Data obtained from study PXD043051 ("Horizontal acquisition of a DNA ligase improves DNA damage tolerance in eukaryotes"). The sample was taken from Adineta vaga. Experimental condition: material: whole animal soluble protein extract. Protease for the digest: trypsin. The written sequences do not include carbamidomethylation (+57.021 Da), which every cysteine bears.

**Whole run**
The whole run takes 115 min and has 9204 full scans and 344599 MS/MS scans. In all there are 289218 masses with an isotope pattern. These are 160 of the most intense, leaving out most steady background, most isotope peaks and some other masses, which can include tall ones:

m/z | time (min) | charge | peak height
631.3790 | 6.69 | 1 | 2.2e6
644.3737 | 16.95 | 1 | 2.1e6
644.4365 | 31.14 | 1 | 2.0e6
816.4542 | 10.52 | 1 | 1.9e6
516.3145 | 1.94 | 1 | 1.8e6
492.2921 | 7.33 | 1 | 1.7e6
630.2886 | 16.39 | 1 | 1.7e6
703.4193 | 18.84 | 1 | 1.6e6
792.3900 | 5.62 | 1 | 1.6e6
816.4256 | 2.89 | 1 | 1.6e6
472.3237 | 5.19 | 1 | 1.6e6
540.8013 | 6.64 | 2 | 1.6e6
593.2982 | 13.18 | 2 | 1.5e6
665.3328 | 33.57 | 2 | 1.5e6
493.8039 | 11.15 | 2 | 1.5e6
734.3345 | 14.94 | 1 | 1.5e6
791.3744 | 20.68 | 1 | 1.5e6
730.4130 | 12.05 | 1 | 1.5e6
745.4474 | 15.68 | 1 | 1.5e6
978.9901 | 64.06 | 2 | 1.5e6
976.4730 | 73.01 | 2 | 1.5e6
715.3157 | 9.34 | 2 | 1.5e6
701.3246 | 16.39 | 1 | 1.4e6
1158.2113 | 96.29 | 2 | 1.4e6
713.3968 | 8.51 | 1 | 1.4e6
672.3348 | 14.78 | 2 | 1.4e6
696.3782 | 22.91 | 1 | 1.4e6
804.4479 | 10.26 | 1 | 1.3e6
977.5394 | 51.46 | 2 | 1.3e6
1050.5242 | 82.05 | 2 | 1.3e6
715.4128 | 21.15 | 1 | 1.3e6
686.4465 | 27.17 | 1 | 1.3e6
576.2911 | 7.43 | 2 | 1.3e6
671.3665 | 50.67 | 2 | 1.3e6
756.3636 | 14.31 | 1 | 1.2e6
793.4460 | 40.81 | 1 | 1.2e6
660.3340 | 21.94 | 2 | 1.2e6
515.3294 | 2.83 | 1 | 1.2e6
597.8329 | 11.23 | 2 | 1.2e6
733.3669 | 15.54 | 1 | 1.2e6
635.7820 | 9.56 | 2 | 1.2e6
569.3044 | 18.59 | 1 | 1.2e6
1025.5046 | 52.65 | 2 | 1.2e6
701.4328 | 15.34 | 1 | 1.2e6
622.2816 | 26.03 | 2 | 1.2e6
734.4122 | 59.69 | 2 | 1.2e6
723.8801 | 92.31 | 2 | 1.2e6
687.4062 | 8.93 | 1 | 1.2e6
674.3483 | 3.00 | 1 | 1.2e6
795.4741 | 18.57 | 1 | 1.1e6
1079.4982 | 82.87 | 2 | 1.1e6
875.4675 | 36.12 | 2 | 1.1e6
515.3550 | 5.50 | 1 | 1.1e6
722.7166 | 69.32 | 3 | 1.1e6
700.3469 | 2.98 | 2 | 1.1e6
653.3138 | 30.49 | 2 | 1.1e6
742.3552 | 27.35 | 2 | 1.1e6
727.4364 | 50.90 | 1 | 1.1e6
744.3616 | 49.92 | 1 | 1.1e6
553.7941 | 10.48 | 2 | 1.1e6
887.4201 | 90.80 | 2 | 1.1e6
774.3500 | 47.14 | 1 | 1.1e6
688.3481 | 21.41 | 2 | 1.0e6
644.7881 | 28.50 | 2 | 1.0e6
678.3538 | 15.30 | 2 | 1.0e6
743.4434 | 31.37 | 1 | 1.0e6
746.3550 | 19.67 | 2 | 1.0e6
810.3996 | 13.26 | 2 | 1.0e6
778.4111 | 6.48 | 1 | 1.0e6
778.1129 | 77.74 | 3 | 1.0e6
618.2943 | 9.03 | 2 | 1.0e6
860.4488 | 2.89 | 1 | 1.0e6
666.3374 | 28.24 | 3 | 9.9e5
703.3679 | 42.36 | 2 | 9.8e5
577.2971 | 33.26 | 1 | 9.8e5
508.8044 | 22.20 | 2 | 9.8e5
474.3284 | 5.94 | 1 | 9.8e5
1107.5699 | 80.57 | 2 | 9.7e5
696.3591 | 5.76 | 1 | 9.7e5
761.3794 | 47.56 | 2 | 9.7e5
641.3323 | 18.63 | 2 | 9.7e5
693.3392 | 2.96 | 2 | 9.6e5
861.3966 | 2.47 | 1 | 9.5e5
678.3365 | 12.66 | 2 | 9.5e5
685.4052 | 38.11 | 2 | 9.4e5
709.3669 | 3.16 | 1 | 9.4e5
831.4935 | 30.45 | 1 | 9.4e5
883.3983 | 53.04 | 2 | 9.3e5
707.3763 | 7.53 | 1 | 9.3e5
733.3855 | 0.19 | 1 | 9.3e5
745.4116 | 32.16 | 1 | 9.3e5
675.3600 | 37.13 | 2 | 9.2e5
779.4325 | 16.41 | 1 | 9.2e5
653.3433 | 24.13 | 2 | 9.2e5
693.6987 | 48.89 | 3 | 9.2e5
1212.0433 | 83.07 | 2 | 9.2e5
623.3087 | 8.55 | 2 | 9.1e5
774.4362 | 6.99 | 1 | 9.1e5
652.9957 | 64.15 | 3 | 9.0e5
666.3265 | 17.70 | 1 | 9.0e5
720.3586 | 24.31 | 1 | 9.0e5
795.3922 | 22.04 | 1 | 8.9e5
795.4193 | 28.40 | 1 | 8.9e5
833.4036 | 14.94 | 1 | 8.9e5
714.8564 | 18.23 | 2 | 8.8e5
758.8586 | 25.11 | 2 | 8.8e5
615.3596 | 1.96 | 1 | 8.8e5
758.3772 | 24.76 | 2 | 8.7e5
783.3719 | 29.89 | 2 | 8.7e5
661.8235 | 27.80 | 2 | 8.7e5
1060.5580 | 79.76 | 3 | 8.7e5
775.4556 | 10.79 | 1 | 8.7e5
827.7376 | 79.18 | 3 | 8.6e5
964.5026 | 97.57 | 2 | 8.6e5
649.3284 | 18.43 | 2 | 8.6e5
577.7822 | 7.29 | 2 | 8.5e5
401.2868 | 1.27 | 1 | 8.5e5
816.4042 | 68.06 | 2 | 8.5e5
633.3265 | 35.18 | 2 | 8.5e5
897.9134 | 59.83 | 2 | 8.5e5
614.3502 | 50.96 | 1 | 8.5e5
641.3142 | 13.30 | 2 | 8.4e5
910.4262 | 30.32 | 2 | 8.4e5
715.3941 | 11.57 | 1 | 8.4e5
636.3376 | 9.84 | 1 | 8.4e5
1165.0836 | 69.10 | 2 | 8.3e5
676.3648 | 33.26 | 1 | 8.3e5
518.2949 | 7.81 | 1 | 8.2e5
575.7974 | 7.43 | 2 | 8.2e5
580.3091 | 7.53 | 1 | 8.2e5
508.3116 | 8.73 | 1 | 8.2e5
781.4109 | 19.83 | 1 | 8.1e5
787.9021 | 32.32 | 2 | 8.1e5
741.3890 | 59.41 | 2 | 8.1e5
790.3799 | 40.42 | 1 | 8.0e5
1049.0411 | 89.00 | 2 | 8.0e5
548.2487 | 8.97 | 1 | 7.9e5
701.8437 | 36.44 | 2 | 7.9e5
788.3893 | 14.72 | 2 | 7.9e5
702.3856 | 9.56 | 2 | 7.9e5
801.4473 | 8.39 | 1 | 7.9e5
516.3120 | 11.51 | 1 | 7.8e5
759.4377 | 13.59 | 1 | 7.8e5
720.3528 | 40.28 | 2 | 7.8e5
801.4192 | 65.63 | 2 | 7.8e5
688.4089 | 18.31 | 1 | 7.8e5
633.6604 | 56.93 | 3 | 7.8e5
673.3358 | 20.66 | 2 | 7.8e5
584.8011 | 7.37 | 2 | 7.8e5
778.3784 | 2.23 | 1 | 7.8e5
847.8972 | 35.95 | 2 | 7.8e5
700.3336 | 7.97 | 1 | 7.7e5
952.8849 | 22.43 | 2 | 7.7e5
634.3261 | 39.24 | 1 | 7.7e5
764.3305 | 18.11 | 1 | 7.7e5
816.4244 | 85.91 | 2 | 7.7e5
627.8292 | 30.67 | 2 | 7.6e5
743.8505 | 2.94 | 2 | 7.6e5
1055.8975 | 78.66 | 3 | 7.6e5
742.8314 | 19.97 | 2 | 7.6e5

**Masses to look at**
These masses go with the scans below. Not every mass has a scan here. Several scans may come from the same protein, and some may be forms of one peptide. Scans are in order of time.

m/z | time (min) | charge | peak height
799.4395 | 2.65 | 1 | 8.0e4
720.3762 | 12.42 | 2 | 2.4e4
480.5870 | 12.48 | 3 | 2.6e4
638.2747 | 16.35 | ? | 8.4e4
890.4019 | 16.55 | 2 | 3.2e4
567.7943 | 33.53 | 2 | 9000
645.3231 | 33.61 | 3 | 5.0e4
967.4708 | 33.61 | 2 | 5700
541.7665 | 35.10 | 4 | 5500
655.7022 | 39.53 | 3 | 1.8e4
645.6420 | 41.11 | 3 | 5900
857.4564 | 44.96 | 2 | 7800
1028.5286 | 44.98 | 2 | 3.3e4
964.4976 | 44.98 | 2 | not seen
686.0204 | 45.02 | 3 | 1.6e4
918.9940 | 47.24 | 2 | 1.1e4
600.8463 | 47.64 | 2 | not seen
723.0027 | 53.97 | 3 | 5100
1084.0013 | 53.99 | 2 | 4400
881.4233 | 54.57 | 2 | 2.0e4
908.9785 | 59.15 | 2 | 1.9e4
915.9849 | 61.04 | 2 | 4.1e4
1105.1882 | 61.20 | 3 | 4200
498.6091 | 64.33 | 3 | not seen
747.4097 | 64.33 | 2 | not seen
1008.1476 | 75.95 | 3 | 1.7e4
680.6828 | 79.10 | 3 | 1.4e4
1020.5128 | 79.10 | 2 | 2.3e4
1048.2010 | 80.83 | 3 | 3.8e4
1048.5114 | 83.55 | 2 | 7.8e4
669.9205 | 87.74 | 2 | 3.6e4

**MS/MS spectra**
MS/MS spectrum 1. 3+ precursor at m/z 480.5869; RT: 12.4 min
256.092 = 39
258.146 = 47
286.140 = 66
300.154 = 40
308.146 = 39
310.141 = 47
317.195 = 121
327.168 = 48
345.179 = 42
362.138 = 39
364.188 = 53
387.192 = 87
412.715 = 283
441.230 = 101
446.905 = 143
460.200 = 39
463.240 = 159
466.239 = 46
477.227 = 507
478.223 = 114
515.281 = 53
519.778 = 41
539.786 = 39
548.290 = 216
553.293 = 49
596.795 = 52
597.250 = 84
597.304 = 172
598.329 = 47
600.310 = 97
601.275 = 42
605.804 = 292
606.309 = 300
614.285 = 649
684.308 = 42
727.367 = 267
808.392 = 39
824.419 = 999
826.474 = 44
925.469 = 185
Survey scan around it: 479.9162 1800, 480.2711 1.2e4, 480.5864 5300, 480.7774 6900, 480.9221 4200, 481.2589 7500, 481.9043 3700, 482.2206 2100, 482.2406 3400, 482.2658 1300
Interpretation: TKDGLTPLHCAAR (confident, 99%)
Matched peaks: b5^2 (258.146), internal DGL (286.140), b6-NH3^2 (300.154), y3 (317.195), b3-H2O (327.168), b3 (345.179), y6^2 (364.188), internal DGLT (387.192), y7^2 (412.715), y12^3 (446.905), y4-NH3 (460.200), y8^2 (463.240), y4 (477.227), b5 (515.281), y9^2 (519.778), y10-NH3^2 (539.786), y10^2 (548.290), y11-H2O^2 (596.795), y5-NH3 (597.250), b6-H2O (598.329), y11^2 (605.804), y11^2+i (606.309), y5 (614.285), y6 (727.367), y7 (824.419), b8 (826.474), y8 (925.469)

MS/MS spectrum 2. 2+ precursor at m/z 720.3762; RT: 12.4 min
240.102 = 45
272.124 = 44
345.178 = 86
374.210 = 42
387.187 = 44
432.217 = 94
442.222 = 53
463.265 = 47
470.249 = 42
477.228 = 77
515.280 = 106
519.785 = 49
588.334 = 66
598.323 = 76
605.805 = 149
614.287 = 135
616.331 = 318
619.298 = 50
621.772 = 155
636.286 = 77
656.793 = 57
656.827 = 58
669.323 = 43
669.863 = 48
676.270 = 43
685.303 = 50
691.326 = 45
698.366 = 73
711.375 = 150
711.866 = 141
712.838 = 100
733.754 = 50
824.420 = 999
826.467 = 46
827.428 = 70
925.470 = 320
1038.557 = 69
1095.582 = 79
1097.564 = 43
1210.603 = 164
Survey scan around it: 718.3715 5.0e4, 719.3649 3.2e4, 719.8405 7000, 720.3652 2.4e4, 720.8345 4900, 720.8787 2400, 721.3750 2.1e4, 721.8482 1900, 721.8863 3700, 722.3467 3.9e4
The same neutral mass as scan 1, at another charge and at about the same time. Shared peaks include scan 1's b5, b8, y4, y5, y7, y8, y9^2 and y11^2.
Interpretation: TKDGLTPLHCAAR (confident, 99%)
Matched peaks: b3 (345.178), internal DGLT (387.187), y4 (477.228), b5 (515.280), y9^2 (519.785), a6 (588.334), b6-H2O (598.323), y11^2 (605.805), y5 (614.287), b6 (616.331), y12^2 (669.863), parent-H2O^2 (711.375), parent-NH3^2 (711.866), y7 (824.420), b8 (826.467), y8 (925.470), y9 (1038.557), y10 (1095.582), y11 (1210.603)

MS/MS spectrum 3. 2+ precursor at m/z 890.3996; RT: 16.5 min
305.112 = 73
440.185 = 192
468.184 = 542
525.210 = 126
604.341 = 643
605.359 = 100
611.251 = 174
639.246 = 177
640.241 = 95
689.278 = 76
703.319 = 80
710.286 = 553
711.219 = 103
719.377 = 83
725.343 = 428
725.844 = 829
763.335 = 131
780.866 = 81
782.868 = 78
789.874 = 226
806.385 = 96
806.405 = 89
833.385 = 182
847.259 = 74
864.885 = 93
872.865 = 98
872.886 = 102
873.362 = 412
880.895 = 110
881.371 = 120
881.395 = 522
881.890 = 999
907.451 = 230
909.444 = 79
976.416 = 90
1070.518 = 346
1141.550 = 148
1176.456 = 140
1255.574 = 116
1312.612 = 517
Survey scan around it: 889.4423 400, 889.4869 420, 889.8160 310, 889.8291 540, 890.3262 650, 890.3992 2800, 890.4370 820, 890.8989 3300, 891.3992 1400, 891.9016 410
Interpretation: none found

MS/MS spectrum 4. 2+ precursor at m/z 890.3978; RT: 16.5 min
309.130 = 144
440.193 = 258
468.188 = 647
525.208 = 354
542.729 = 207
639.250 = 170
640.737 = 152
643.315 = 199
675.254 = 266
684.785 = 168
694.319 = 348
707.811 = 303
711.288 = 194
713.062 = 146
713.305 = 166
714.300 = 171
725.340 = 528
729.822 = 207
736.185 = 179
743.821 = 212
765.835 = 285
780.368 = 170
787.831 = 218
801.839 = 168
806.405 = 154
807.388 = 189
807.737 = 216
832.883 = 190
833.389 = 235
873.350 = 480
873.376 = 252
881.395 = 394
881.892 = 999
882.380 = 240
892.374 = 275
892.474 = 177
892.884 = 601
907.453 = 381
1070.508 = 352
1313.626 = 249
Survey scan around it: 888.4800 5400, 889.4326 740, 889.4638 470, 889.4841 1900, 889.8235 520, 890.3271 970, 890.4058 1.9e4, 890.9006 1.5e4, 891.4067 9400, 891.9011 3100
Interpretation: not identified

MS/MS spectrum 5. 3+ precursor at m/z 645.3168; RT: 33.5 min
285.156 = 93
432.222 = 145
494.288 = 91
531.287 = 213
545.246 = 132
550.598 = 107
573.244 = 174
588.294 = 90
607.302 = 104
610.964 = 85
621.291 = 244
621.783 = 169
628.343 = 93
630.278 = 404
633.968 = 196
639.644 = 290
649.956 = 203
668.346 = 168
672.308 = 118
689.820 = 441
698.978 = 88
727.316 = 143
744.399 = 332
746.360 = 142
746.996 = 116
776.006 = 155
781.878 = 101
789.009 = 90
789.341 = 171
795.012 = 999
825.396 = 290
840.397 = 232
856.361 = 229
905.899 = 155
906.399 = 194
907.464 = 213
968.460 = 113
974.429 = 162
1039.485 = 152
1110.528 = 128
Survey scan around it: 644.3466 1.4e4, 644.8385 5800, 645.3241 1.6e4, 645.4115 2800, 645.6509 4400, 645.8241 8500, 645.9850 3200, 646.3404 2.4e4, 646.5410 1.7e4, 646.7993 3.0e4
Interpretation: NGLSALHMAAQGDHVDAAR (confident, 99%)
Matched peaks: b3 (285.156), y4 (432.222), y5 (531.287), y16^3 (550.598), y17^3 (588.294), y18^3 (607.302), y12^2 (621.291), parent-NH3^3 (639.644), y6 (668.346), y13^2 (689.820), y14^2 (746.360), y15^2 (781.878), y16^2 (825.396), y8 (840.397), y9 (968.460), y10 (1039.485), y11 (1110.528)

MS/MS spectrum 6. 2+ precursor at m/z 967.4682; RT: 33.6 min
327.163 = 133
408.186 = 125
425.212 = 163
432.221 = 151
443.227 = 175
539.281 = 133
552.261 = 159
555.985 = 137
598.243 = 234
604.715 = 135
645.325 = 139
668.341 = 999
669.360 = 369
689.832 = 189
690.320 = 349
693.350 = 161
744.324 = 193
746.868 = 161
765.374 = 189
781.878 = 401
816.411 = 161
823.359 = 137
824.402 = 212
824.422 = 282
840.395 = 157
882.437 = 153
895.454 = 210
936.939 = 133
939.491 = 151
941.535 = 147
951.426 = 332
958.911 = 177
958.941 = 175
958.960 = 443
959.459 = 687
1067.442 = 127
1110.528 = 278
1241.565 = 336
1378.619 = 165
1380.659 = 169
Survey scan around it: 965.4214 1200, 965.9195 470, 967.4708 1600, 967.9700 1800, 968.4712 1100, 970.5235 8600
The same neutral mass as scan 5, in a different charge state and at about the same time. Recurring here: scan 5's y4, y6, y8, y11 and y15^2.
Interpretation: NGLSALHMAAQGDHVDAAR (confident, 99%)
Matched peaks: b5-H2O (425.212), y4 (432.221), b5 (443.227), b6-NH3 (539.281), y6 (668.341), y7-H2O (765.374), y15^2 (781.878), y8-NH3 (823.359), b8 (824.402), y8 (840.395), b9 (895.454), y9-NH3 (951.426), parent-NH3^2 (958.960), parent-NH3^2+i (959.459), y11 (1110.528), y12 (1241.565), y13 (1378.619)

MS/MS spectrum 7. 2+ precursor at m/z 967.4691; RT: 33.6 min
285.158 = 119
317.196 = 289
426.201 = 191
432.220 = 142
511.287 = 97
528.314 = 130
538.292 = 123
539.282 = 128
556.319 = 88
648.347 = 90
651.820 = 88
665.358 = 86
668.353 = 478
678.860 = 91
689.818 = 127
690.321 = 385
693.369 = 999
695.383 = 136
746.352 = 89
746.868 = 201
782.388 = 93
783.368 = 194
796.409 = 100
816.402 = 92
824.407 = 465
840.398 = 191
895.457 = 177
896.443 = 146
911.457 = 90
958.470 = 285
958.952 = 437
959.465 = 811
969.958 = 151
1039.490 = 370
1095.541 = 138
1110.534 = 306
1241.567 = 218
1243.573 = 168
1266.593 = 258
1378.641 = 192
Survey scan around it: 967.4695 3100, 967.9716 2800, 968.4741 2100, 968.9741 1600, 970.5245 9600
The same precursor as scan 6 and at about the same time. Shared peaks include that scan's b8, b9, y4, y6, y8, y11, y12 and y13.
Interpretation: NGLSALHMAAQGDHVDAAR (confident, 99%)
Matched peaks: b3 (285.158), y3 (317.196), b5-NH3 (426.201), y4 (432.220), a6 (528.314), b6-H2O (538.292), b6-NH3 (539.282), b6 (556.319), y6 (668.353), y13^2 (689.818), b7 (693.369), y14^2 (746.352), y7 (783.368), y16-H2O^2 (816.402), b8 (824.407), y8 (840.398), b9 (895.457), parent-H2O^2 (958.470), parent-NH3^2 (958.952), y10 (1039.490), y11 (1110.534), y12 (1241.567), b13 (1266.593), y13 (1378.641)

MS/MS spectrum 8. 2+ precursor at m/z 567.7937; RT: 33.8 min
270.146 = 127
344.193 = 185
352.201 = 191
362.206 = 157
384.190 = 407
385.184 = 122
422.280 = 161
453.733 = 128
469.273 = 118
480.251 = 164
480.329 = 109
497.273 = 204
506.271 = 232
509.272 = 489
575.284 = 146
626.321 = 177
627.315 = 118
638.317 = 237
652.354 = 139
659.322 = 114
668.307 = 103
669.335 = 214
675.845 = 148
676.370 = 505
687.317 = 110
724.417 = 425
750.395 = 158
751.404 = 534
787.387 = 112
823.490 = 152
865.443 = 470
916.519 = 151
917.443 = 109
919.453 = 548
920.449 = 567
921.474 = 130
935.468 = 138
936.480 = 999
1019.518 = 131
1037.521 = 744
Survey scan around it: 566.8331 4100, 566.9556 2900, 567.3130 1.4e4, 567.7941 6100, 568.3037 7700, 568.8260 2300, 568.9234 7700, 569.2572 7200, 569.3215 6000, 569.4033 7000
Interpretation: PTANLEFQSK (confident, 99%)
Matched peaks: b3 (270.146), y3-H2O (344.193), y3 (362.206), b4 (384.190), b5-NH3 (480.251), b5 (497.273), y4 (509.272), b6 (626.321), y5 (638.317), y6 (751.404), y7 (865.443), y8-NH3 (919.453), y8-NH3+i (920.449), y8 (936.480), y9-H2O (1019.518), y9 (1037.521)

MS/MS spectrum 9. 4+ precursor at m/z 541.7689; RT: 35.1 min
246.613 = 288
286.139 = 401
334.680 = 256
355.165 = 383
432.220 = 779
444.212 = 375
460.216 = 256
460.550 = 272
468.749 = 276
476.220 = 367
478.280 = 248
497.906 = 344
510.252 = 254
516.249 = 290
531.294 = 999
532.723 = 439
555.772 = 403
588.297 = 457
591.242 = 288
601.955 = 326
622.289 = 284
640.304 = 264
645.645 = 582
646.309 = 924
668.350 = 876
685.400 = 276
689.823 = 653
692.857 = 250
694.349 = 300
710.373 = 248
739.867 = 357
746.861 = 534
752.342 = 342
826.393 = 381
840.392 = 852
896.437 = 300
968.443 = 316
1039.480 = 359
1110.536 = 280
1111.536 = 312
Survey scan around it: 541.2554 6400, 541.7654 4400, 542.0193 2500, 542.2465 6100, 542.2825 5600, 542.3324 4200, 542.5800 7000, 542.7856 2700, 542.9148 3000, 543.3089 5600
Relative to scan 5, this peptide measures about 230.12 Da heavier. The peaks in common include scan 5's y5, y6, y8, y9, y10, y11, y13^2 and y17^3.
Interpretation: TKN(deam)GLSALHMAAQGDHVDAAR (likely, 80%) / something unlisted (unlikely, 20%)
Matched peaks: internal N(deam)GL (286.139), y6^2 (334.680), y4 (432.220), y13^3 (460.216), y13^3+i (460.550), y9-NH3^2 (476.220), y14^3 (497.906), y5 (531.294), y11^2 (555.772), y17^3 (588.297), b19^3 (640.304), y19^3 (645.645), y6 (668.350), y13^2 (689.823), b15-H2O^2 (739.867), y8 (840.392), y9 (968.443), y10 (1039.480), y11 (1110.536), y11+i (1111.536)

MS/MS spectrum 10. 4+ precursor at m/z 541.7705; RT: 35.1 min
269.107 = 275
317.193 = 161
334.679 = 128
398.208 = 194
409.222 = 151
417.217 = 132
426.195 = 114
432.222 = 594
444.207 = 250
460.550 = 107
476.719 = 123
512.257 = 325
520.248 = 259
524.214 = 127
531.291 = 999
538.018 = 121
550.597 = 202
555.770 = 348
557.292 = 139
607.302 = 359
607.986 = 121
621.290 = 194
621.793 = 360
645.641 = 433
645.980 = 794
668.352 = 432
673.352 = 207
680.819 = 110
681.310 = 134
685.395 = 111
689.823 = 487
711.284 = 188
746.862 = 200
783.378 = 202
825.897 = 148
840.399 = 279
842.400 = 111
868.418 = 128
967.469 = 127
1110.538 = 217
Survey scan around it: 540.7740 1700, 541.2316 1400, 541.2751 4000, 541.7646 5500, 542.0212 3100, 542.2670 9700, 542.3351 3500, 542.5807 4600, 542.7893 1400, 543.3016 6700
Against scan 5, this peptide measures about 230.12 Da heavier. Recurring here: that scan's y5, y6, y8, y11, y12^2, y13^2, y16^3 and y18^3.
Interpretation: TKN(deam)GLSALHMAAQGDHVDAAR (likely, 75%) / something unlisted (unlikely, 25%)
Matched peaks: internal HM (269.107), y3 (317.193), y6^2 (334.679), internal SALH (409.222), y4 (432.222), y10^2 (520.248), y5 (531.291), y16^3 (550.597), y11^2 (555.770), y18^3 (607.302), y12^2 (621.290), y19^3 (645.641), y19^3+i (645.980), y6 (668.352), b7 (673.352), y13-H2O^2 (680.819), y13-NH3^2 (681.310), y13^2 (689.823), y7 (783.378), y8 (840.399), y11 (1110.538)

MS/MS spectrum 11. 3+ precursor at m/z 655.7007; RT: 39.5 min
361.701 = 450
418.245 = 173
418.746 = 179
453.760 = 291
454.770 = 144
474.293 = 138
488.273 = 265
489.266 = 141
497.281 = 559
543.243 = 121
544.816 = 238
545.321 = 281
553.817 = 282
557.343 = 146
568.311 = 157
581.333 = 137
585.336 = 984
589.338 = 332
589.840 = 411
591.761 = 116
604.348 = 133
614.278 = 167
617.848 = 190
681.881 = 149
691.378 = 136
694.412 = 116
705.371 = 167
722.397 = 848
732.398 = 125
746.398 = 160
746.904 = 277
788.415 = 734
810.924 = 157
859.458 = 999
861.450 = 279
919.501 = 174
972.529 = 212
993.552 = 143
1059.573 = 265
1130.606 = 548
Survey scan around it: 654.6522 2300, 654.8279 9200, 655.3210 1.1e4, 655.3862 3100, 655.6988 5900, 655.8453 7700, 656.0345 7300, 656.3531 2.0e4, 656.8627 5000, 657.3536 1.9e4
Interpretation: KGNTALHIASLAGQEEVVK (confident, 99%)
Matched peaks: b7^2 (361.701), b8^2 (418.245), b8^2+i (418.746), b9^2 (453.760), y4 (474.293), b10-H2O^2 (488.273), b10^2 (497.281), b11-H2O^2 (544.816), b11-H2O^2+i (545.321), b11^2 (553.817), a6 (557.343), b6-NH3 (568.311), b6 (585.336), b12^2 (589.338), b12^2+i (589.840), b13^2 (617.848), b14^2 (681.881), b7-NH3 (705.371), b7 (722.397), b15^2 (746.398), b15^2+i (746.904), y7 (788.415), b16^2 (810.924), y8 (859.458), y9 (972.529), b10 (993.552), y10 (1059.573), y11 (1130.606)

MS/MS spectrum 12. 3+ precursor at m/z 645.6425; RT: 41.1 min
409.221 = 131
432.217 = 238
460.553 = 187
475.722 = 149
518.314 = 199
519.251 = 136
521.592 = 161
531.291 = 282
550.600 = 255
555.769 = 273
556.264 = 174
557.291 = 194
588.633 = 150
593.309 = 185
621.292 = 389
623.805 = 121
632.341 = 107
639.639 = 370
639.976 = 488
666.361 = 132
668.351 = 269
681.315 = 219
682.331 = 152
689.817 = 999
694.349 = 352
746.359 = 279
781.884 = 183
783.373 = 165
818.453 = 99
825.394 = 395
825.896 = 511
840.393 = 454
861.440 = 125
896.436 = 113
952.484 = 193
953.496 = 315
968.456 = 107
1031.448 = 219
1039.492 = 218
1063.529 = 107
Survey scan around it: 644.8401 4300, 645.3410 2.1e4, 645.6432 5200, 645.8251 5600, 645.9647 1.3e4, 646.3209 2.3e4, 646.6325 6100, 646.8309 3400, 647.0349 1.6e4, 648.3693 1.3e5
Against scan 5, the neutral mass is about 0.98 Da heavier. The peaks in common include scan 5's y8, y9, y10, y12^2, y13^2, y14^2, y15^2 and y16^3.
Interpretation: N(deam)GLSALHMAAQGDHVDAAR (likely, 75%) / something unlisted (unlikely, 25%)
Matched peaks: internal SALH (409.221), y4 (432.217), b10-NH3^2 (475.722), y5 (531.291), y16^3 (550.600), y11^2 (555.769), b6 (557.291), y12^2 (621.292), parent-H2O^3 (639.639), parent-NH3^3 (639.976), a7 (666.361), y6 (668.351), y13-NH3^2 (681.315), y13^2 (689.817), b7 (694.349), y14^2 (746.359), y15^2 (781.884), y7 (783.373), b8 (825.394), y8 (840.393), b9 (896.436), y9 (968.456), y10 (1039.492)

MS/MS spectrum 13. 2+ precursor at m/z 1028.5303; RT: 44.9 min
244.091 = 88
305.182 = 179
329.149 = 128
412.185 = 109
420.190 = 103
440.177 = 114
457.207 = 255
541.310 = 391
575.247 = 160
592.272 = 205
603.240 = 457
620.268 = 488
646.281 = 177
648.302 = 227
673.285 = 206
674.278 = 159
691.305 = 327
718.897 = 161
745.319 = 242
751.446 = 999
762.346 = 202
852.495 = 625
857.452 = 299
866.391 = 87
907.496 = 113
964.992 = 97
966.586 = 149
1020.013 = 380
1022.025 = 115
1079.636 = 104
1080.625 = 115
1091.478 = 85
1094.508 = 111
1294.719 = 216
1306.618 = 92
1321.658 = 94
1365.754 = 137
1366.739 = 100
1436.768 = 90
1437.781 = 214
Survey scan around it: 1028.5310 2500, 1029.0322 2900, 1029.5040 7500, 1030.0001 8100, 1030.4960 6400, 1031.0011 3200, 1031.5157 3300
Interpretation: GADVNYAASQNITPLHVASK (confident, 99%)
Matched peaks: b3 (244.091), y3 (305.182), internal NYAA (420.190), b5-NH3 (440.177), b5 (457.207), y5 (541.310), a6 (592.272), b6-NH3 (603.240), b6 (620.268), b7-NH3 (674.278), b7 (691.305), y14^2 (718.897), b8-NH3 (745.319), y7 (751.446), b8 (762.346), y8 (852.495), y16^2 (857.452), parent-NH3^2 (1020.013), b11 (1091.478), y12 (1294.719), y13 (1365.754)

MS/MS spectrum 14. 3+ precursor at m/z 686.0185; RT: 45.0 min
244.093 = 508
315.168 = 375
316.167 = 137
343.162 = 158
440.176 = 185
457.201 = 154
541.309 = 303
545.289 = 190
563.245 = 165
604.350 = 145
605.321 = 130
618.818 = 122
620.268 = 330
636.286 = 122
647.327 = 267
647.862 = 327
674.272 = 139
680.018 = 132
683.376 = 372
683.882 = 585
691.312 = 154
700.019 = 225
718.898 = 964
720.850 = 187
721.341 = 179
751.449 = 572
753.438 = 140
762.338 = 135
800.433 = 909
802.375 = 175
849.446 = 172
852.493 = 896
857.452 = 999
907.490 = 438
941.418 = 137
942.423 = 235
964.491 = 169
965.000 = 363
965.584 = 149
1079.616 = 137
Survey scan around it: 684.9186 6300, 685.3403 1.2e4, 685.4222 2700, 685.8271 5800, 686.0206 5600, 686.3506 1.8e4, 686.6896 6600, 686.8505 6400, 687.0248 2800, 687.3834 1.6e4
Same neutral mass as scan 13, at another charge and at about the same time. The peaks in common include that scan's b6, b7, b8, y5, y7, y8, y14^2 and y16^2.
Interpretation: GADVNYAASQNITPLHVASK (confident, 99%)
Matched peaks: b3 (244.093), a4 (315.168), b4 (343.162), b5-NH3 (440.176), b5 (457.201), y5 (541.309), y11^2 (604.350), b6 (620.268), y12^2 (647.862), b7-NH3 (674.272), parent-H2O^3 (680.018), y13^2 (683.376), y13^2+i (683.882), b7 (691.312), y14^2 (718.898), y7 (751.449), b8 (762.338), y15^2 (800.433), y8 (852.493), y16^2 (857.452), y18^2 (964.491), y18^2+i (965.000), y9 (965.584), y10 (1079.616)

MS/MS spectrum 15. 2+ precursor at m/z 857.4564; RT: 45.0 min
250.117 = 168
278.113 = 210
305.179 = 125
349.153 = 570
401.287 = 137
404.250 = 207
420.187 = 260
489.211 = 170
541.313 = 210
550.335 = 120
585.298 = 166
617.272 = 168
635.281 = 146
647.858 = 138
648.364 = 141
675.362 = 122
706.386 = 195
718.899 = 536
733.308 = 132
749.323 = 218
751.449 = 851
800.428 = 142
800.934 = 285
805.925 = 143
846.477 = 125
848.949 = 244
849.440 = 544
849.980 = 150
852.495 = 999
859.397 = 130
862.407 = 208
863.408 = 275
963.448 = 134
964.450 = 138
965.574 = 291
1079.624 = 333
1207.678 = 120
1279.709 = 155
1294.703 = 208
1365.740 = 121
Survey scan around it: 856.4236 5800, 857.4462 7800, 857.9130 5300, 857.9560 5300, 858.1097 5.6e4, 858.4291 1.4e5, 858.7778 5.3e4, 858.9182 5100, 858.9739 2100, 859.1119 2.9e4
Relative to scan 14, the neutral mass is about 342.14 Da lighter. Shared peaks include scan 14's y5, y7, y8, y9, y10, y12^2, y14^2 and y15^2.
Interpretation: NYAASQNITPLHVASK (confident, 99%)
Matched peaks: a2 (250.117), b2 (278.113), y3 (305.179), b3 (349.153), y4 (404.250), b4 (420.187), b5-H2O (489.211), y5 (541.313), b6-H2O (617.272), b6 (635.281), y12^2 (647.858), y12^2+i (648.364), y14^2 (718.899), b7 (749.323), y7 (751.449), y15^2 (800.428), parent-NH3^2 (848.949), y8 (852.495), b8 (862.407), b9 (963.448), b9+i (964.450), y9 (965.574), y10 (1079.624), y11 (1207.678), y12 (1294.703), y13 (1365.740)

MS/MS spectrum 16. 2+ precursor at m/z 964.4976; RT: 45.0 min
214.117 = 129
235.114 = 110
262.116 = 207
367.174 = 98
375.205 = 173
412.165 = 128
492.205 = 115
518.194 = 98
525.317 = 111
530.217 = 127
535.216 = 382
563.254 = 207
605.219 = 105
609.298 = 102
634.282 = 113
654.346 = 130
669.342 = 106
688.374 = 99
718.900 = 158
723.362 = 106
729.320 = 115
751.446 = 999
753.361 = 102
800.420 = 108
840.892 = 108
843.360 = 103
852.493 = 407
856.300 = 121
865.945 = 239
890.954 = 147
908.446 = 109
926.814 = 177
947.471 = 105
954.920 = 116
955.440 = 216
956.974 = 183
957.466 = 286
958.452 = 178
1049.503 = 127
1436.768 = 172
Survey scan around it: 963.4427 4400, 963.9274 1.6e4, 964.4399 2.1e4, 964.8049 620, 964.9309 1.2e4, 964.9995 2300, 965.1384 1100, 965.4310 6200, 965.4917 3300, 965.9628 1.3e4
Compared with scan 14, this peptide measures about 128.05 Da lighter. Shared peaks include scan 14's y7, y8, y14^2 and y15^2. Moved by the same mass: that scan's b6 to 492.205 (b4 here), b7 to 563.254 (b5 here), b8 to 634.282 (b6 here).
Interpretation: DVNYAASQNITPLHVASK (probable, 85%) / something unlisted (unlikely, 15%)
Matched peaks: b4 (492.205), b5 (563.254), b6 (634.282), y14^2 (718.900), y7 (751.446), y15^2 (800.420), y8 (852.493), y14 (1436.768)

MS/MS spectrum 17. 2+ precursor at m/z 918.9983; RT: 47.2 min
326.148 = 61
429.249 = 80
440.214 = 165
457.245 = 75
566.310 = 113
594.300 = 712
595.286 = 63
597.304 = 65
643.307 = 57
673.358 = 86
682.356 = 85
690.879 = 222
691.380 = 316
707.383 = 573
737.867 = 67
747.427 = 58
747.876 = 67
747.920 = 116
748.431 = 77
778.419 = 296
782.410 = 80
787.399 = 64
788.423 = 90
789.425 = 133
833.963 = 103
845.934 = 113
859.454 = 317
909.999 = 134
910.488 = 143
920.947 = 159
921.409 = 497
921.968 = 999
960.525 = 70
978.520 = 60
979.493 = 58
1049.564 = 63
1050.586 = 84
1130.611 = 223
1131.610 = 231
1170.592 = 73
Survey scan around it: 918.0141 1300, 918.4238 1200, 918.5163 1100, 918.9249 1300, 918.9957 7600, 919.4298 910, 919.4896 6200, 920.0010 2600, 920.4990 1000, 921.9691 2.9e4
Compared with scan 11, this peptide measures about 128.10 Da lighter. Shared peaks include scan 11's y7, y8 and y11. Moved by the same mass, divided by the ion's charge: that scan's b6 to 457.245 (b5 here), b7 to 594.300 (b6 here), b15^2 to 682.356 (b14^2 here).
Interpretation: GNTALHIASLAGQEEVVK (confident, 99%)
Matched peaks: b4-H2O (326.148), a5 (429.249), b5-NH3 (440.214), b5 (457.245), a6 (566.310), b6 (594.300), b14-H2O^2 (673.358), b14^2 (682.356), y13^2 (690.879), y13^2+i (691.380), b7 (707.383), b15-H2O^2 (737.867), y14^2 (747.427), b8 (778.419), b16-H2O^2 (787.399), y7 (788.423), b17^2 (845.934), y8 (859.454), parent-H2O^2 (909.999), parent-NH3^2 (910.488), b10-H2O (960.525), b10 (978.520), b11 (1049.564), y11 (1130.611), y11+i (1131.610)

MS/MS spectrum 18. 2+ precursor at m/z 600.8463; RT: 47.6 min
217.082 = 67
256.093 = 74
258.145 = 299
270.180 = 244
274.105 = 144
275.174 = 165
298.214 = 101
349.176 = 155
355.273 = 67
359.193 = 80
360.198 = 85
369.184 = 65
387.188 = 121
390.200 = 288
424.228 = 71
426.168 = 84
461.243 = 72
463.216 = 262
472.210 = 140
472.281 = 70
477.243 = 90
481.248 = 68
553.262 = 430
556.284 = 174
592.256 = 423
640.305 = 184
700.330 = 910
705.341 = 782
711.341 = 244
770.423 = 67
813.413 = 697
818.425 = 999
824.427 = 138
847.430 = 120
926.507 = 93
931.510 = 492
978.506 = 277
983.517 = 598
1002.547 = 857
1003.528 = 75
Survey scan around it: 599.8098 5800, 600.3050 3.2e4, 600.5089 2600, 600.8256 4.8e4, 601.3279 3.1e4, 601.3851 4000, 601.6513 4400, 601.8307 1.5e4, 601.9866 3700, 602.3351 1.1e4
Interpretation: VVAILLENDSK (confident, 99%)
Matched peaks: b3 (270.180), internal AIL (298.214), y3 (349.176), y4 (463.216), y5 (592.256), y6 (705.341), y7 (818.425), y8 (931.510), y9 (1002.547)

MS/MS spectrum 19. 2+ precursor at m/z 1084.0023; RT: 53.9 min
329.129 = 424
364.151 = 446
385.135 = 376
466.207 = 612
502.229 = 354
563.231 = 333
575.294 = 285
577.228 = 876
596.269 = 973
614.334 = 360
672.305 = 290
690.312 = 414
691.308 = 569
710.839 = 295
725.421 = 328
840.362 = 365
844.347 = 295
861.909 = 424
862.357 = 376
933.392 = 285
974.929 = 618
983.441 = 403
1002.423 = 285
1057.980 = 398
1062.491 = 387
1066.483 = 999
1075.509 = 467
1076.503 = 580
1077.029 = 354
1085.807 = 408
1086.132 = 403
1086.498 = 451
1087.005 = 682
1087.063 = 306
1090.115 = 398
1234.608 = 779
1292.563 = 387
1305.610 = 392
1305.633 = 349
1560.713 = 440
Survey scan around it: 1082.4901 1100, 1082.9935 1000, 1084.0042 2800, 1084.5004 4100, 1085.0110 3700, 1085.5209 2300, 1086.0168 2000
Interpretation: TTQDMLGDASSNVHMQYLR (probable, 90%)
Matched peaks: b5 (577.228), b6-H2O (672.305), b6 (690.312), y12^2 (710.839), b8-H2O (844.347), b8 (862.357), b9 (933.392), b10-H2O (1002.423), y10 (1234.608), y11 (1305.633)

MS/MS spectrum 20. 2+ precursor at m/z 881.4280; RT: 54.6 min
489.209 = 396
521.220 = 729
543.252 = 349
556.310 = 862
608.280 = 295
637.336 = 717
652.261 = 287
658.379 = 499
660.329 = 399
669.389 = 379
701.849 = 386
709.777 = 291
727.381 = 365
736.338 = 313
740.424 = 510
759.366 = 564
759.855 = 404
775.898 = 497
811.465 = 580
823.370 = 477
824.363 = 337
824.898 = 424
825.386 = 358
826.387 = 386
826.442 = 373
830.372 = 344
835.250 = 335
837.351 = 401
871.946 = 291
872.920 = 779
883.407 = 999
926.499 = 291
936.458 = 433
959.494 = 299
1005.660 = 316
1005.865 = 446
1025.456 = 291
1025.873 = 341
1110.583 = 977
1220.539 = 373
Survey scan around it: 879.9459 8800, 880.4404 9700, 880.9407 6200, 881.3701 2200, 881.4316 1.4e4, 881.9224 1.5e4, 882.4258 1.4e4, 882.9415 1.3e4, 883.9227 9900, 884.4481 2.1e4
Interpretation: LMDEYGQNAALHMLR (confident, 99%)
Matched peaks: b4 (489.209), y4 (556.310), y11^2 (637.336), b5 (652.261), y5 (669.389), y12^2 (701.849), y6 (740.424), y13^2 (759.366), y7 (811.465), y14^2 (824.898), b7 (837.351), parent-NH3^2 (872.920), y10 (1110.583)

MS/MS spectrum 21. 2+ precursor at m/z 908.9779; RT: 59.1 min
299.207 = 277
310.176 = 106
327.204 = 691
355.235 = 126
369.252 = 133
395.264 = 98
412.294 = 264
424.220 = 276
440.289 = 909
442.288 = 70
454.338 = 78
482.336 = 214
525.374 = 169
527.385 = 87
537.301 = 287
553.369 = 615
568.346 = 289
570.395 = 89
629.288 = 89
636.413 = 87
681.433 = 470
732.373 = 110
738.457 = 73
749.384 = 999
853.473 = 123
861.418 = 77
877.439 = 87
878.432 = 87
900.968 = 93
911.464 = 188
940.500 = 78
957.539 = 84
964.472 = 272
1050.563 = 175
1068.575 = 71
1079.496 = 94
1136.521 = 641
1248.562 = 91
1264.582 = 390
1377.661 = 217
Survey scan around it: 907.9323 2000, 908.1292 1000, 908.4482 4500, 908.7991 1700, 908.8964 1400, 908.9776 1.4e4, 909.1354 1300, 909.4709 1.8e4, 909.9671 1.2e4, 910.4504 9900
Interpretation: AAALLLQGDSQPDLNYK (confident, 99%)
Matched peaks: a4 (299.207), y2 (310.176), b4 (327.204), internal LLQ (355.235), internal AALL (369.252), a5 (412.294), y3 (424.220), b5 (440.289), a6 (525.374), y4 (537.301), b6 (553.369), b7 (681.433), b8 (738.457), y6 (749.384), b9 (853.473), y7 (877.439), b10 (940.500), y8 (964.472), b11-H2O (1050.563), b11 (1068.575), y9 (1079.496), y10 (1136.521), y11 (1264.582), y12 (1377.661)

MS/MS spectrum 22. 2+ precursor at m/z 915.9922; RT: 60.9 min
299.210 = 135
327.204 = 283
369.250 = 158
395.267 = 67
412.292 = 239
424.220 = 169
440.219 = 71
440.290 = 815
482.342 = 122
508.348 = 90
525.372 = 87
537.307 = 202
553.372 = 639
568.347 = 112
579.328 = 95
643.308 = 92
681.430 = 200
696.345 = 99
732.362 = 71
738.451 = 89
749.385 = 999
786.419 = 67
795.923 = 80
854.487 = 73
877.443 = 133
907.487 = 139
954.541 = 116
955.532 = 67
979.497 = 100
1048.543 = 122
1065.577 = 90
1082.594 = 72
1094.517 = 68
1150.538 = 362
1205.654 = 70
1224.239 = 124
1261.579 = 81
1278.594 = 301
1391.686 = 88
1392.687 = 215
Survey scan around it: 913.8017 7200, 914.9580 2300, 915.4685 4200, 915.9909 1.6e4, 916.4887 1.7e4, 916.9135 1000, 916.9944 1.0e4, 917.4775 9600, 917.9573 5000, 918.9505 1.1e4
Interpretation: not identified

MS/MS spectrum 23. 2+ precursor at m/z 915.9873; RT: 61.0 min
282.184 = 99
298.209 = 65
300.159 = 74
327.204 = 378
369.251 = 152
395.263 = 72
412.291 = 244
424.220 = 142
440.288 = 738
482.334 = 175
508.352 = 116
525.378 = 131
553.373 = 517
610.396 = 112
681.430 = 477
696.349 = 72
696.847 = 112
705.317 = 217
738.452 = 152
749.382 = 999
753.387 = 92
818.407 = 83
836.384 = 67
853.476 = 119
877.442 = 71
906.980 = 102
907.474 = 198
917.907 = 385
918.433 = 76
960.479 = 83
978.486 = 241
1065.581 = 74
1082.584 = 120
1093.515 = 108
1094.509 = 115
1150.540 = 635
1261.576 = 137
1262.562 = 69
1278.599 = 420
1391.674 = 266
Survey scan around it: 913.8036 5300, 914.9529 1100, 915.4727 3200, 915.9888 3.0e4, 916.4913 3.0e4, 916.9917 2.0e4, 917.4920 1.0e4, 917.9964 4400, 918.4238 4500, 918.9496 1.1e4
Interpretation: unknown

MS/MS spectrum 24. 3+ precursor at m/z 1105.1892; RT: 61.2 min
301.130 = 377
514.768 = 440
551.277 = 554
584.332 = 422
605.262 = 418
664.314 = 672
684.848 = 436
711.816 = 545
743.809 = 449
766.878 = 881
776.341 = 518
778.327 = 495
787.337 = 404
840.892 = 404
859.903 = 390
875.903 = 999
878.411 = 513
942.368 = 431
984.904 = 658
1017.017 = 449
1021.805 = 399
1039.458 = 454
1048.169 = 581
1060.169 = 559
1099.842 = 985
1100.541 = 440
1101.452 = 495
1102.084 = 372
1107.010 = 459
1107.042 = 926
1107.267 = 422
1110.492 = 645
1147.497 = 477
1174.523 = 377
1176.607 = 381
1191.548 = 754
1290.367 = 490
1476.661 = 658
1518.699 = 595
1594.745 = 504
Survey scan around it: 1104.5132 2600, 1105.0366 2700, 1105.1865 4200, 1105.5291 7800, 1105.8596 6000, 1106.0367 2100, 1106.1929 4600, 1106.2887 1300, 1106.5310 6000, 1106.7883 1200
Interpretation: HNANINCQSQNGFSPLYMAAQENHIEVVK (possible, 60%) / something unlisted (possible, 40%)
Matched peaks: b6 (664.314), y12^2 (684.848), b14-NH3^2 (778.327), y18^2 (1017.017), b9 (1039.458), b26-NH3^2 (1476.661)

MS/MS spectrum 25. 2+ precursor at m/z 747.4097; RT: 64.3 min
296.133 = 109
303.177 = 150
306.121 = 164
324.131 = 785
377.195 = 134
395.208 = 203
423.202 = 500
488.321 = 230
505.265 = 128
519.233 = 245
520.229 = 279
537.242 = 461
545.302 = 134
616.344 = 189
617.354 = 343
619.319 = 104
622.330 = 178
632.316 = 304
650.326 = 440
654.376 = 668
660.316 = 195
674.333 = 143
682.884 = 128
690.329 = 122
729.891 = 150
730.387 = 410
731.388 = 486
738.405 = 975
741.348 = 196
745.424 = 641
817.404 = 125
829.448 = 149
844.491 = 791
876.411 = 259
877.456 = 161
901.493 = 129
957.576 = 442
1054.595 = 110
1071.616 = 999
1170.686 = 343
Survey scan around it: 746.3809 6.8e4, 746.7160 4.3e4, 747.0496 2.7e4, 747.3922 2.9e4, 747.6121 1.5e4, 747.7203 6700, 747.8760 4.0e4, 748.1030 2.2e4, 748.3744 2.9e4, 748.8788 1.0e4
Interpretation: EGHVNIVQELLSR (confident, 99%)
Matched peaks: a3 (296.133), b3-H2O (306.121), b3 (324.131), b4 (423.202), y4 (488.321), b5-H2O (519.233), b5 (537.242), a6 (622.330), b6-H2O (632.316), b6 (650.326), y11^2 (654.376), y12^2 (682.884), b7-H2O (731.388), parent-H2O^2 (738.405), y6 (745.424), y7 (844.491), b8 (877.456), y8 (957.576), y9-NH3 (1054.595), y9 (1071.616), y10 (1170.686)

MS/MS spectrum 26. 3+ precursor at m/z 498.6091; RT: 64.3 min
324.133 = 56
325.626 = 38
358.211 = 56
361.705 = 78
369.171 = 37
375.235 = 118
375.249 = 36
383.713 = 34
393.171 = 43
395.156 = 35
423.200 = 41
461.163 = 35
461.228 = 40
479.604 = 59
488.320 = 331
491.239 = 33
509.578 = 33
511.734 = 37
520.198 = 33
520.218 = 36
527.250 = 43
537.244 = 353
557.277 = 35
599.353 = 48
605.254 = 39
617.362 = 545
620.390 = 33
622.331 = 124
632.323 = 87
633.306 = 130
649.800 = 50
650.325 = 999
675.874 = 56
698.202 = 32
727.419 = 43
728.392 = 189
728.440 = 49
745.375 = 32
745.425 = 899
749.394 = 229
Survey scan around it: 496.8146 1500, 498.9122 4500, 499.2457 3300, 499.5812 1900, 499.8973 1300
Same neutral mass as scan 25, at another charge and at about the same time. The peaks in common include scan 25's b3, b4, b5, b6, y4 and y6.
Interpretation: EGHVNIVQELLSR (confident, 99%)
Matched peaks: b3 (324.133), y3-NH3 (358.211), y3 (375.235), b4 (423.200), y4 (488.320), b5-NH3 (520.218), b5 (537.244), y5-H2O (599.353), y5 (617.362), a6 (622.331), b6-H2O (632.323), b6-NH3 (633.306), b6 (650.325), y6-H2O (727.419), y6-NH3 (728.392), y6 (745.425), b7 (749.394)

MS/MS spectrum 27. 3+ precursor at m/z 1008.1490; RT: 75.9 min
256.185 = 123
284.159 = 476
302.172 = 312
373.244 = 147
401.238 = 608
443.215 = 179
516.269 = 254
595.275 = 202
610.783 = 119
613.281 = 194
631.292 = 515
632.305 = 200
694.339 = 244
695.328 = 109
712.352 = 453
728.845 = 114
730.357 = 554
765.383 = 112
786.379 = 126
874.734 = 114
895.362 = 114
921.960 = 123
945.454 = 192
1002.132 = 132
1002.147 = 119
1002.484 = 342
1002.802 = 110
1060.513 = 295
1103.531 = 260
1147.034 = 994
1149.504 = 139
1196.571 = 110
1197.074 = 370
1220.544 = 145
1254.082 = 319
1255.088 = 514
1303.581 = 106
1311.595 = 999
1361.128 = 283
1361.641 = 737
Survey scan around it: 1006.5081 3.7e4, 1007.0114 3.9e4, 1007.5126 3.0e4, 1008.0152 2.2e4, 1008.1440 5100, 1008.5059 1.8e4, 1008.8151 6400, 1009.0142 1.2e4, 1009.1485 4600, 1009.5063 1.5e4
Interpretation: STLVDDVSSDYLSALHVASHCGNYNVAK (probable, 90%)
Matched peaks: b3-H2O (284.159), b3 (302.172), a4 (373.244), b4 (401.238), internal LVDD (443.215), b5 (516.269), y11^2 (610.783), b6-H2O (613.281), b6 (631.292), b7-H2O (712.352), y13^2 (728.845), b7 (730.357), y7 (765.383), y26^3 (945.454), parent-H2O^3 (1002.147), y18^2 (1002.484), y20^2 (1103.531), y21^2 (1147.034), y10 (1149.504), y22^2 (1196.571), y11 (1220.544), y23^2 (1254.082), y24^2 (1311.595), y25^2 (1361.128), y25^2+i (1361.641)

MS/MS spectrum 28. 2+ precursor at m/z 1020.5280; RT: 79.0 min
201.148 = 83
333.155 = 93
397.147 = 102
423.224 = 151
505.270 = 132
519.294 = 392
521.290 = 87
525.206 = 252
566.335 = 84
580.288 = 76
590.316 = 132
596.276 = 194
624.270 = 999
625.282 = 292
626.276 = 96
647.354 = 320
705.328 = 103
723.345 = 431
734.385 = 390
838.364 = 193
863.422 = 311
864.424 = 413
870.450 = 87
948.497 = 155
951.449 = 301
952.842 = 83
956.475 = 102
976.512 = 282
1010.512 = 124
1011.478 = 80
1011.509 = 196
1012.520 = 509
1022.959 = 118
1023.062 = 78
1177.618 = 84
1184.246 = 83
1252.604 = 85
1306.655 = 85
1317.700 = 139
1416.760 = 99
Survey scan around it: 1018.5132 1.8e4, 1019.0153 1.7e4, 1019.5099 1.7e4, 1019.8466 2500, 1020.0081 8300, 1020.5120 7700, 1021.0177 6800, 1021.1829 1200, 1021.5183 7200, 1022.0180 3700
Interpretation: SGHDQVVDLLLESGAPFGAK (confident, 99%)
Matched peaks: b4 (397.147), y5 (519.294), b5 (525.206), a6 (596.276), b6 (624.270), y7 (647.354), b7-H2O (705.328), b7 (723.345), y8 (734.385), b8 (838.364), y9 (863.422), y18^2 (948.497), b9 (951.449), y10 (976.512), parent-H2O^2 (1011.509), b11 (1177.618), b12 (1306.655), y13 (1317.700), y14 (1416.760)

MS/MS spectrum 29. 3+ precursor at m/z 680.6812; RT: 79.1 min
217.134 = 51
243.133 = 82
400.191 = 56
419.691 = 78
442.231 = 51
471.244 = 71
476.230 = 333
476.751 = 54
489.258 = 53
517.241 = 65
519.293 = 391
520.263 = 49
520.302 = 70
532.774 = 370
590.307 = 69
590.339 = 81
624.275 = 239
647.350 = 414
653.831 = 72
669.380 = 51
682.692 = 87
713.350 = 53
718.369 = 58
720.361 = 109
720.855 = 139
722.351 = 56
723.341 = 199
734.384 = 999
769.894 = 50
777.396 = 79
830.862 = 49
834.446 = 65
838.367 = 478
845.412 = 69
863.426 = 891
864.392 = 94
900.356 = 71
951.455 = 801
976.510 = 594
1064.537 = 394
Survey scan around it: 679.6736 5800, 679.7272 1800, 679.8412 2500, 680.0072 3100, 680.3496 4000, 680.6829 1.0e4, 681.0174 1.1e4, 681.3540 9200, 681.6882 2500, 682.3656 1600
Same neutral mass as scan 28, at another charge and at about the same time. Shared peaks include scan 28's b7, b8, b9, y5, y7, y8, y9 and y10.
Interpretation: SGHDQVVDLLLESGAPFGAK (confident, 99%)
Matched peaks: internal LE (243.133), b8^2 (419.691), internal DQVV (442.231), b9^2 (476.230), y5 (519.293), b10^2 (532.774), b6 (624.275), y7 (647.350), b12^2 (653.831), b7 (723.341), y8 (734.384), b8 (838.367), y9-H2O (845.412), y9 (863.426), b9 (951.455), y10 (976.510), b10 (1064.537)

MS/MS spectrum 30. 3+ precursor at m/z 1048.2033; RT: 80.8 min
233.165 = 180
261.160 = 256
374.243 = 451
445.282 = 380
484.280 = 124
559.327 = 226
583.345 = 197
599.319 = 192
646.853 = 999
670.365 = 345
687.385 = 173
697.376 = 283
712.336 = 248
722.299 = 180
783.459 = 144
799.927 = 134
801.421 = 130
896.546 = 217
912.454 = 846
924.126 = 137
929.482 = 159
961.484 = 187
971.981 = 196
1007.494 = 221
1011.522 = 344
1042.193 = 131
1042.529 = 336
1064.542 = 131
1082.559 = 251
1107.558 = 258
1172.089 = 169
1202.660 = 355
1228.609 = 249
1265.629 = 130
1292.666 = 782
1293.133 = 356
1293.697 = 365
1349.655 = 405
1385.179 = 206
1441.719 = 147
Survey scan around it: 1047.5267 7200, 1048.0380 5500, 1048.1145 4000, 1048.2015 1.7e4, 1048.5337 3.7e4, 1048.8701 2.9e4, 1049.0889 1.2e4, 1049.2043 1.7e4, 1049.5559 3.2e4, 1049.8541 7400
Interpretation: FLLANGANQSLATEDGFTPLAVSLQQGHDK (confident, 99%)
Matched peaks: a2 (233.165), b2 (261.160), b3 (374.243), b4 (445.282), b5 (559.327), b6-NH3 (599.319), y12^2 (646.853), b7-NH3 (670.365), b7 (687.385), y13^2 (697.376), y6 (712.336), b8 (801.421), y8 (912.454), b9 (929.482), y28^3 (961.484), y18^2 (971.981), y19^2 (1007.494), y9 (1011.522), parent-H2O^3 (1042.193), parent-NH3^3 (1042.529), y10-H2O (1064.542), y10 (1082.559), y21^2 (1107.558), y23^2 (1228.609), y26^2 (1349.655), y27^2 (1385.179), y28^2 (1441.719)

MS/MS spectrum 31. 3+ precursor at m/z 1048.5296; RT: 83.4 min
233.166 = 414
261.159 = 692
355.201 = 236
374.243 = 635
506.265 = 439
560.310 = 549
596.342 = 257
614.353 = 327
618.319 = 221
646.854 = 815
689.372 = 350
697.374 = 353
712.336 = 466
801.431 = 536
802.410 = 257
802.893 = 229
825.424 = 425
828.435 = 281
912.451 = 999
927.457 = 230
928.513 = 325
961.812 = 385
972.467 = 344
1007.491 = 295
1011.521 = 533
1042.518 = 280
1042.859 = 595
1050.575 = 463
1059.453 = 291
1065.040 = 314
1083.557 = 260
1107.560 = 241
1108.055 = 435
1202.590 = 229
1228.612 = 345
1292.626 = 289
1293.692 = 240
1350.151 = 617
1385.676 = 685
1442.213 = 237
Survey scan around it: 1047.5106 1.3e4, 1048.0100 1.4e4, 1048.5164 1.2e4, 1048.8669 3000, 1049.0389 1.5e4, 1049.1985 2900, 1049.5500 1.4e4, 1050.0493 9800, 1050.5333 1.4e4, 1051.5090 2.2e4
Relative to scan 30, this peptide measures about 0.98 Da heavier. The peaks in common include scan 30's y6, y8, y9, y12^2, y13^2, y19^2, y21^2 and y23^2. Shifted by that mass, divided by the ion's charge: scan 30's b5 to 560.310, b8 to 802.410, y26^2 to 1350.151, y27^2 to 1385.676, y28^2 to 1442.213.
Interpretation: FLLAN(deam)GANQSLATEDGFTPLAVSLQQGHDK (probable, 90%)
Matched peaks: a2 (233.166), b2 (261.159), b3 (374.243), y9^2 (506.265), b5 (560.310), y12^2 (646.854), y13^2 (697.374), y6 (712.336), b8 (802.410), y7 (825.424), y8 (912.451), y28^3 (961.812), y19^2 (1007.491), y9 (1011.521), parent-H2O^3 (1042.518), parent-NH3^3 (1042.859), y21^2 (1107.560), y21^2+i (1108.055), y23^2 (1228.612), y25^2 (1292.626), y26^2 (1350.151), y27^2 (1385.676), y28^2 (1442.213)

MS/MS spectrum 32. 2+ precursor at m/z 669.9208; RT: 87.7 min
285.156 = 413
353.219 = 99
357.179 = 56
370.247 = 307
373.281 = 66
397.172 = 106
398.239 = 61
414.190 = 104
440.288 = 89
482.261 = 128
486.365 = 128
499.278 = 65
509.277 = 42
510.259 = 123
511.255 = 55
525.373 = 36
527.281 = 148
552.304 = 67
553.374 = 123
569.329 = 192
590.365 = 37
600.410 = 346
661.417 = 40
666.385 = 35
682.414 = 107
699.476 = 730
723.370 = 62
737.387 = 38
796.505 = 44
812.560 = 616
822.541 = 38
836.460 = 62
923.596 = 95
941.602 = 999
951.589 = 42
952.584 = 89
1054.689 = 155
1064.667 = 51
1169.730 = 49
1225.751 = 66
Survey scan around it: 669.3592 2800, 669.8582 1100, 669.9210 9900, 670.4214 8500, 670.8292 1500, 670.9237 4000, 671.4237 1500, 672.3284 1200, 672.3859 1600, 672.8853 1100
Interpretation: LGNIEIVNLLLK (confident, 99%)
Matched peaks: b3 (285.156), internal NIE (357.179), a4 (370.247), y3 (373.281), b4 (398.239), internal IVNL (440.288), y4 (486.365), b5-NH3 (510.259), b5 (527.281), y5 (600.410), y6 (699.476), y7 (812.560), y8-H2O (923.596), y8 (941.602), y9 (1054.689), y11 (1225.751)

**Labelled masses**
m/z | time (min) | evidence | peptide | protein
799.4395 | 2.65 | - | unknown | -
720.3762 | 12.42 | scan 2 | TKDGLTPLHCAAR | Ankyrin (A0A814REP4)
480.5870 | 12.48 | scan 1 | TKDGLTPLHCAAR | Ankyrin (A0A814REP4)
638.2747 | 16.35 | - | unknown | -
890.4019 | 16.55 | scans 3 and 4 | unknown | -
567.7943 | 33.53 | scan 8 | PTANLEFQSK | a variant or close relative of Ankyrin (A0A814REP4)
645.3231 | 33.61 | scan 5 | NGLSALHMAAQGDHVDAAR | Ankyrin (A0A814REP4)
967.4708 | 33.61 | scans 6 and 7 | NGLSALHMAAQGDHVDAAR | Ankyrin (A0A814REP4)
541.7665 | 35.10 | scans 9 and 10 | TKN(deam)GLSALHMAAQGDHVDAAR (uncertain) | Ankyrin (A0A814REP4), if the peptide is right
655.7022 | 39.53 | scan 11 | KGNTALHIASLAGQEEVVK | Ankyrin (A0A814REP4)
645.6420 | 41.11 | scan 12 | N(deam)GLSALHMAAQGDHVDAAR (uncertain) | Ankyrin (A0A814REP4), if the peptide is right
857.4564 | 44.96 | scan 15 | NYAASQNITPLHVASK | Ankyrin (A0A814REP4)
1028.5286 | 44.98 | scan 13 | GADVNYAASQNITPLHVASK | Ankyrin (A0A814REP4)
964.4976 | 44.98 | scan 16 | DVNYAASQNITPLHVASK | Ankyrin (A0A814REP4)
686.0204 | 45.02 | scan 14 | GADVNYAASQNITPLHVASK | Ankyrin (A0A814REP4)
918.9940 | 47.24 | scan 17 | GNTALHIASLAGQEEVVK | Ankyrin (A0A814REP4)
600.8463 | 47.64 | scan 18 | VVAILLENDSK | Ankyrin (A0A814REP4)
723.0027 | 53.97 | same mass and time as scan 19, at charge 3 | TTQDMLGDASSNVHMQYLR | a variant or close relative of Ankyrin (A0A814REP4)
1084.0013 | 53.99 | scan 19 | TTQDMLGDASSNVHMQYLR | a variant or close relative of Ankyrin (A0A814REP4)
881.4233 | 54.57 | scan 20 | LMDEYGQNAALHMLR | a variant or close relative of Ankyrin (A0A814REP4)
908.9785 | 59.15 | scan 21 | AAALLLQGDSQPDLNYK | Ankyrin (A0A814REP4)
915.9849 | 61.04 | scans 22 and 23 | unknown | -
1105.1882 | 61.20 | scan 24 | HNANINCQSQNGFSPLYMAAQENHIEVVK (uncertain) | a variant or close relative of Ankyrin (A0A814REP4), if the peptide is right
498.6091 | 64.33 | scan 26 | EGHVNIVQELLSR | Ankyrin (A0A814REP4)
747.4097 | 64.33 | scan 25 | EGHVNIVQELLSR | Ankyrin (A0A814REP4)
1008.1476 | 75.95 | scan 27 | STLVDDVSSDYLSALHVASHCGNYNVAK | Ankyrin (A0A814REP4)
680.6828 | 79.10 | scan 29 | SGHDQVVDLLLESGAPFGAK | Ankyrin (A0A814REP4)
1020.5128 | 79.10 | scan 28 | SGHDQVVDLLLESGAPFGAK | Ankyrin (A0A814REP4)
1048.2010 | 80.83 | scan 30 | FLLANGANQSLATEDGFTPLAVSLQQGHDK | Ankyrin (A0A814REP4)
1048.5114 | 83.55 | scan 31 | FLLAN(deam)GANQSLATEDGFTPLAVSLQQGHDK | Ankyrin (A0A814REP4)
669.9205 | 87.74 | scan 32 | LGNIEIVNLLLK | a variant or close relative of Ankyrin (A0A814REP4)

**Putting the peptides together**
- Scans 1, 2, 5, 6, 7, 8, 11, 13, 14, 15, 16, 17, 18, 19, 20, 21, 25, 26, 27, 28, 29, 30, 31 and 32: 17 peptides of Ankyrin (EDS130_LOCUS21676, A0A814REP4, Adineta ricciae) or of its close relatives. Scans 9, 10, 12 and 24 may belong here too.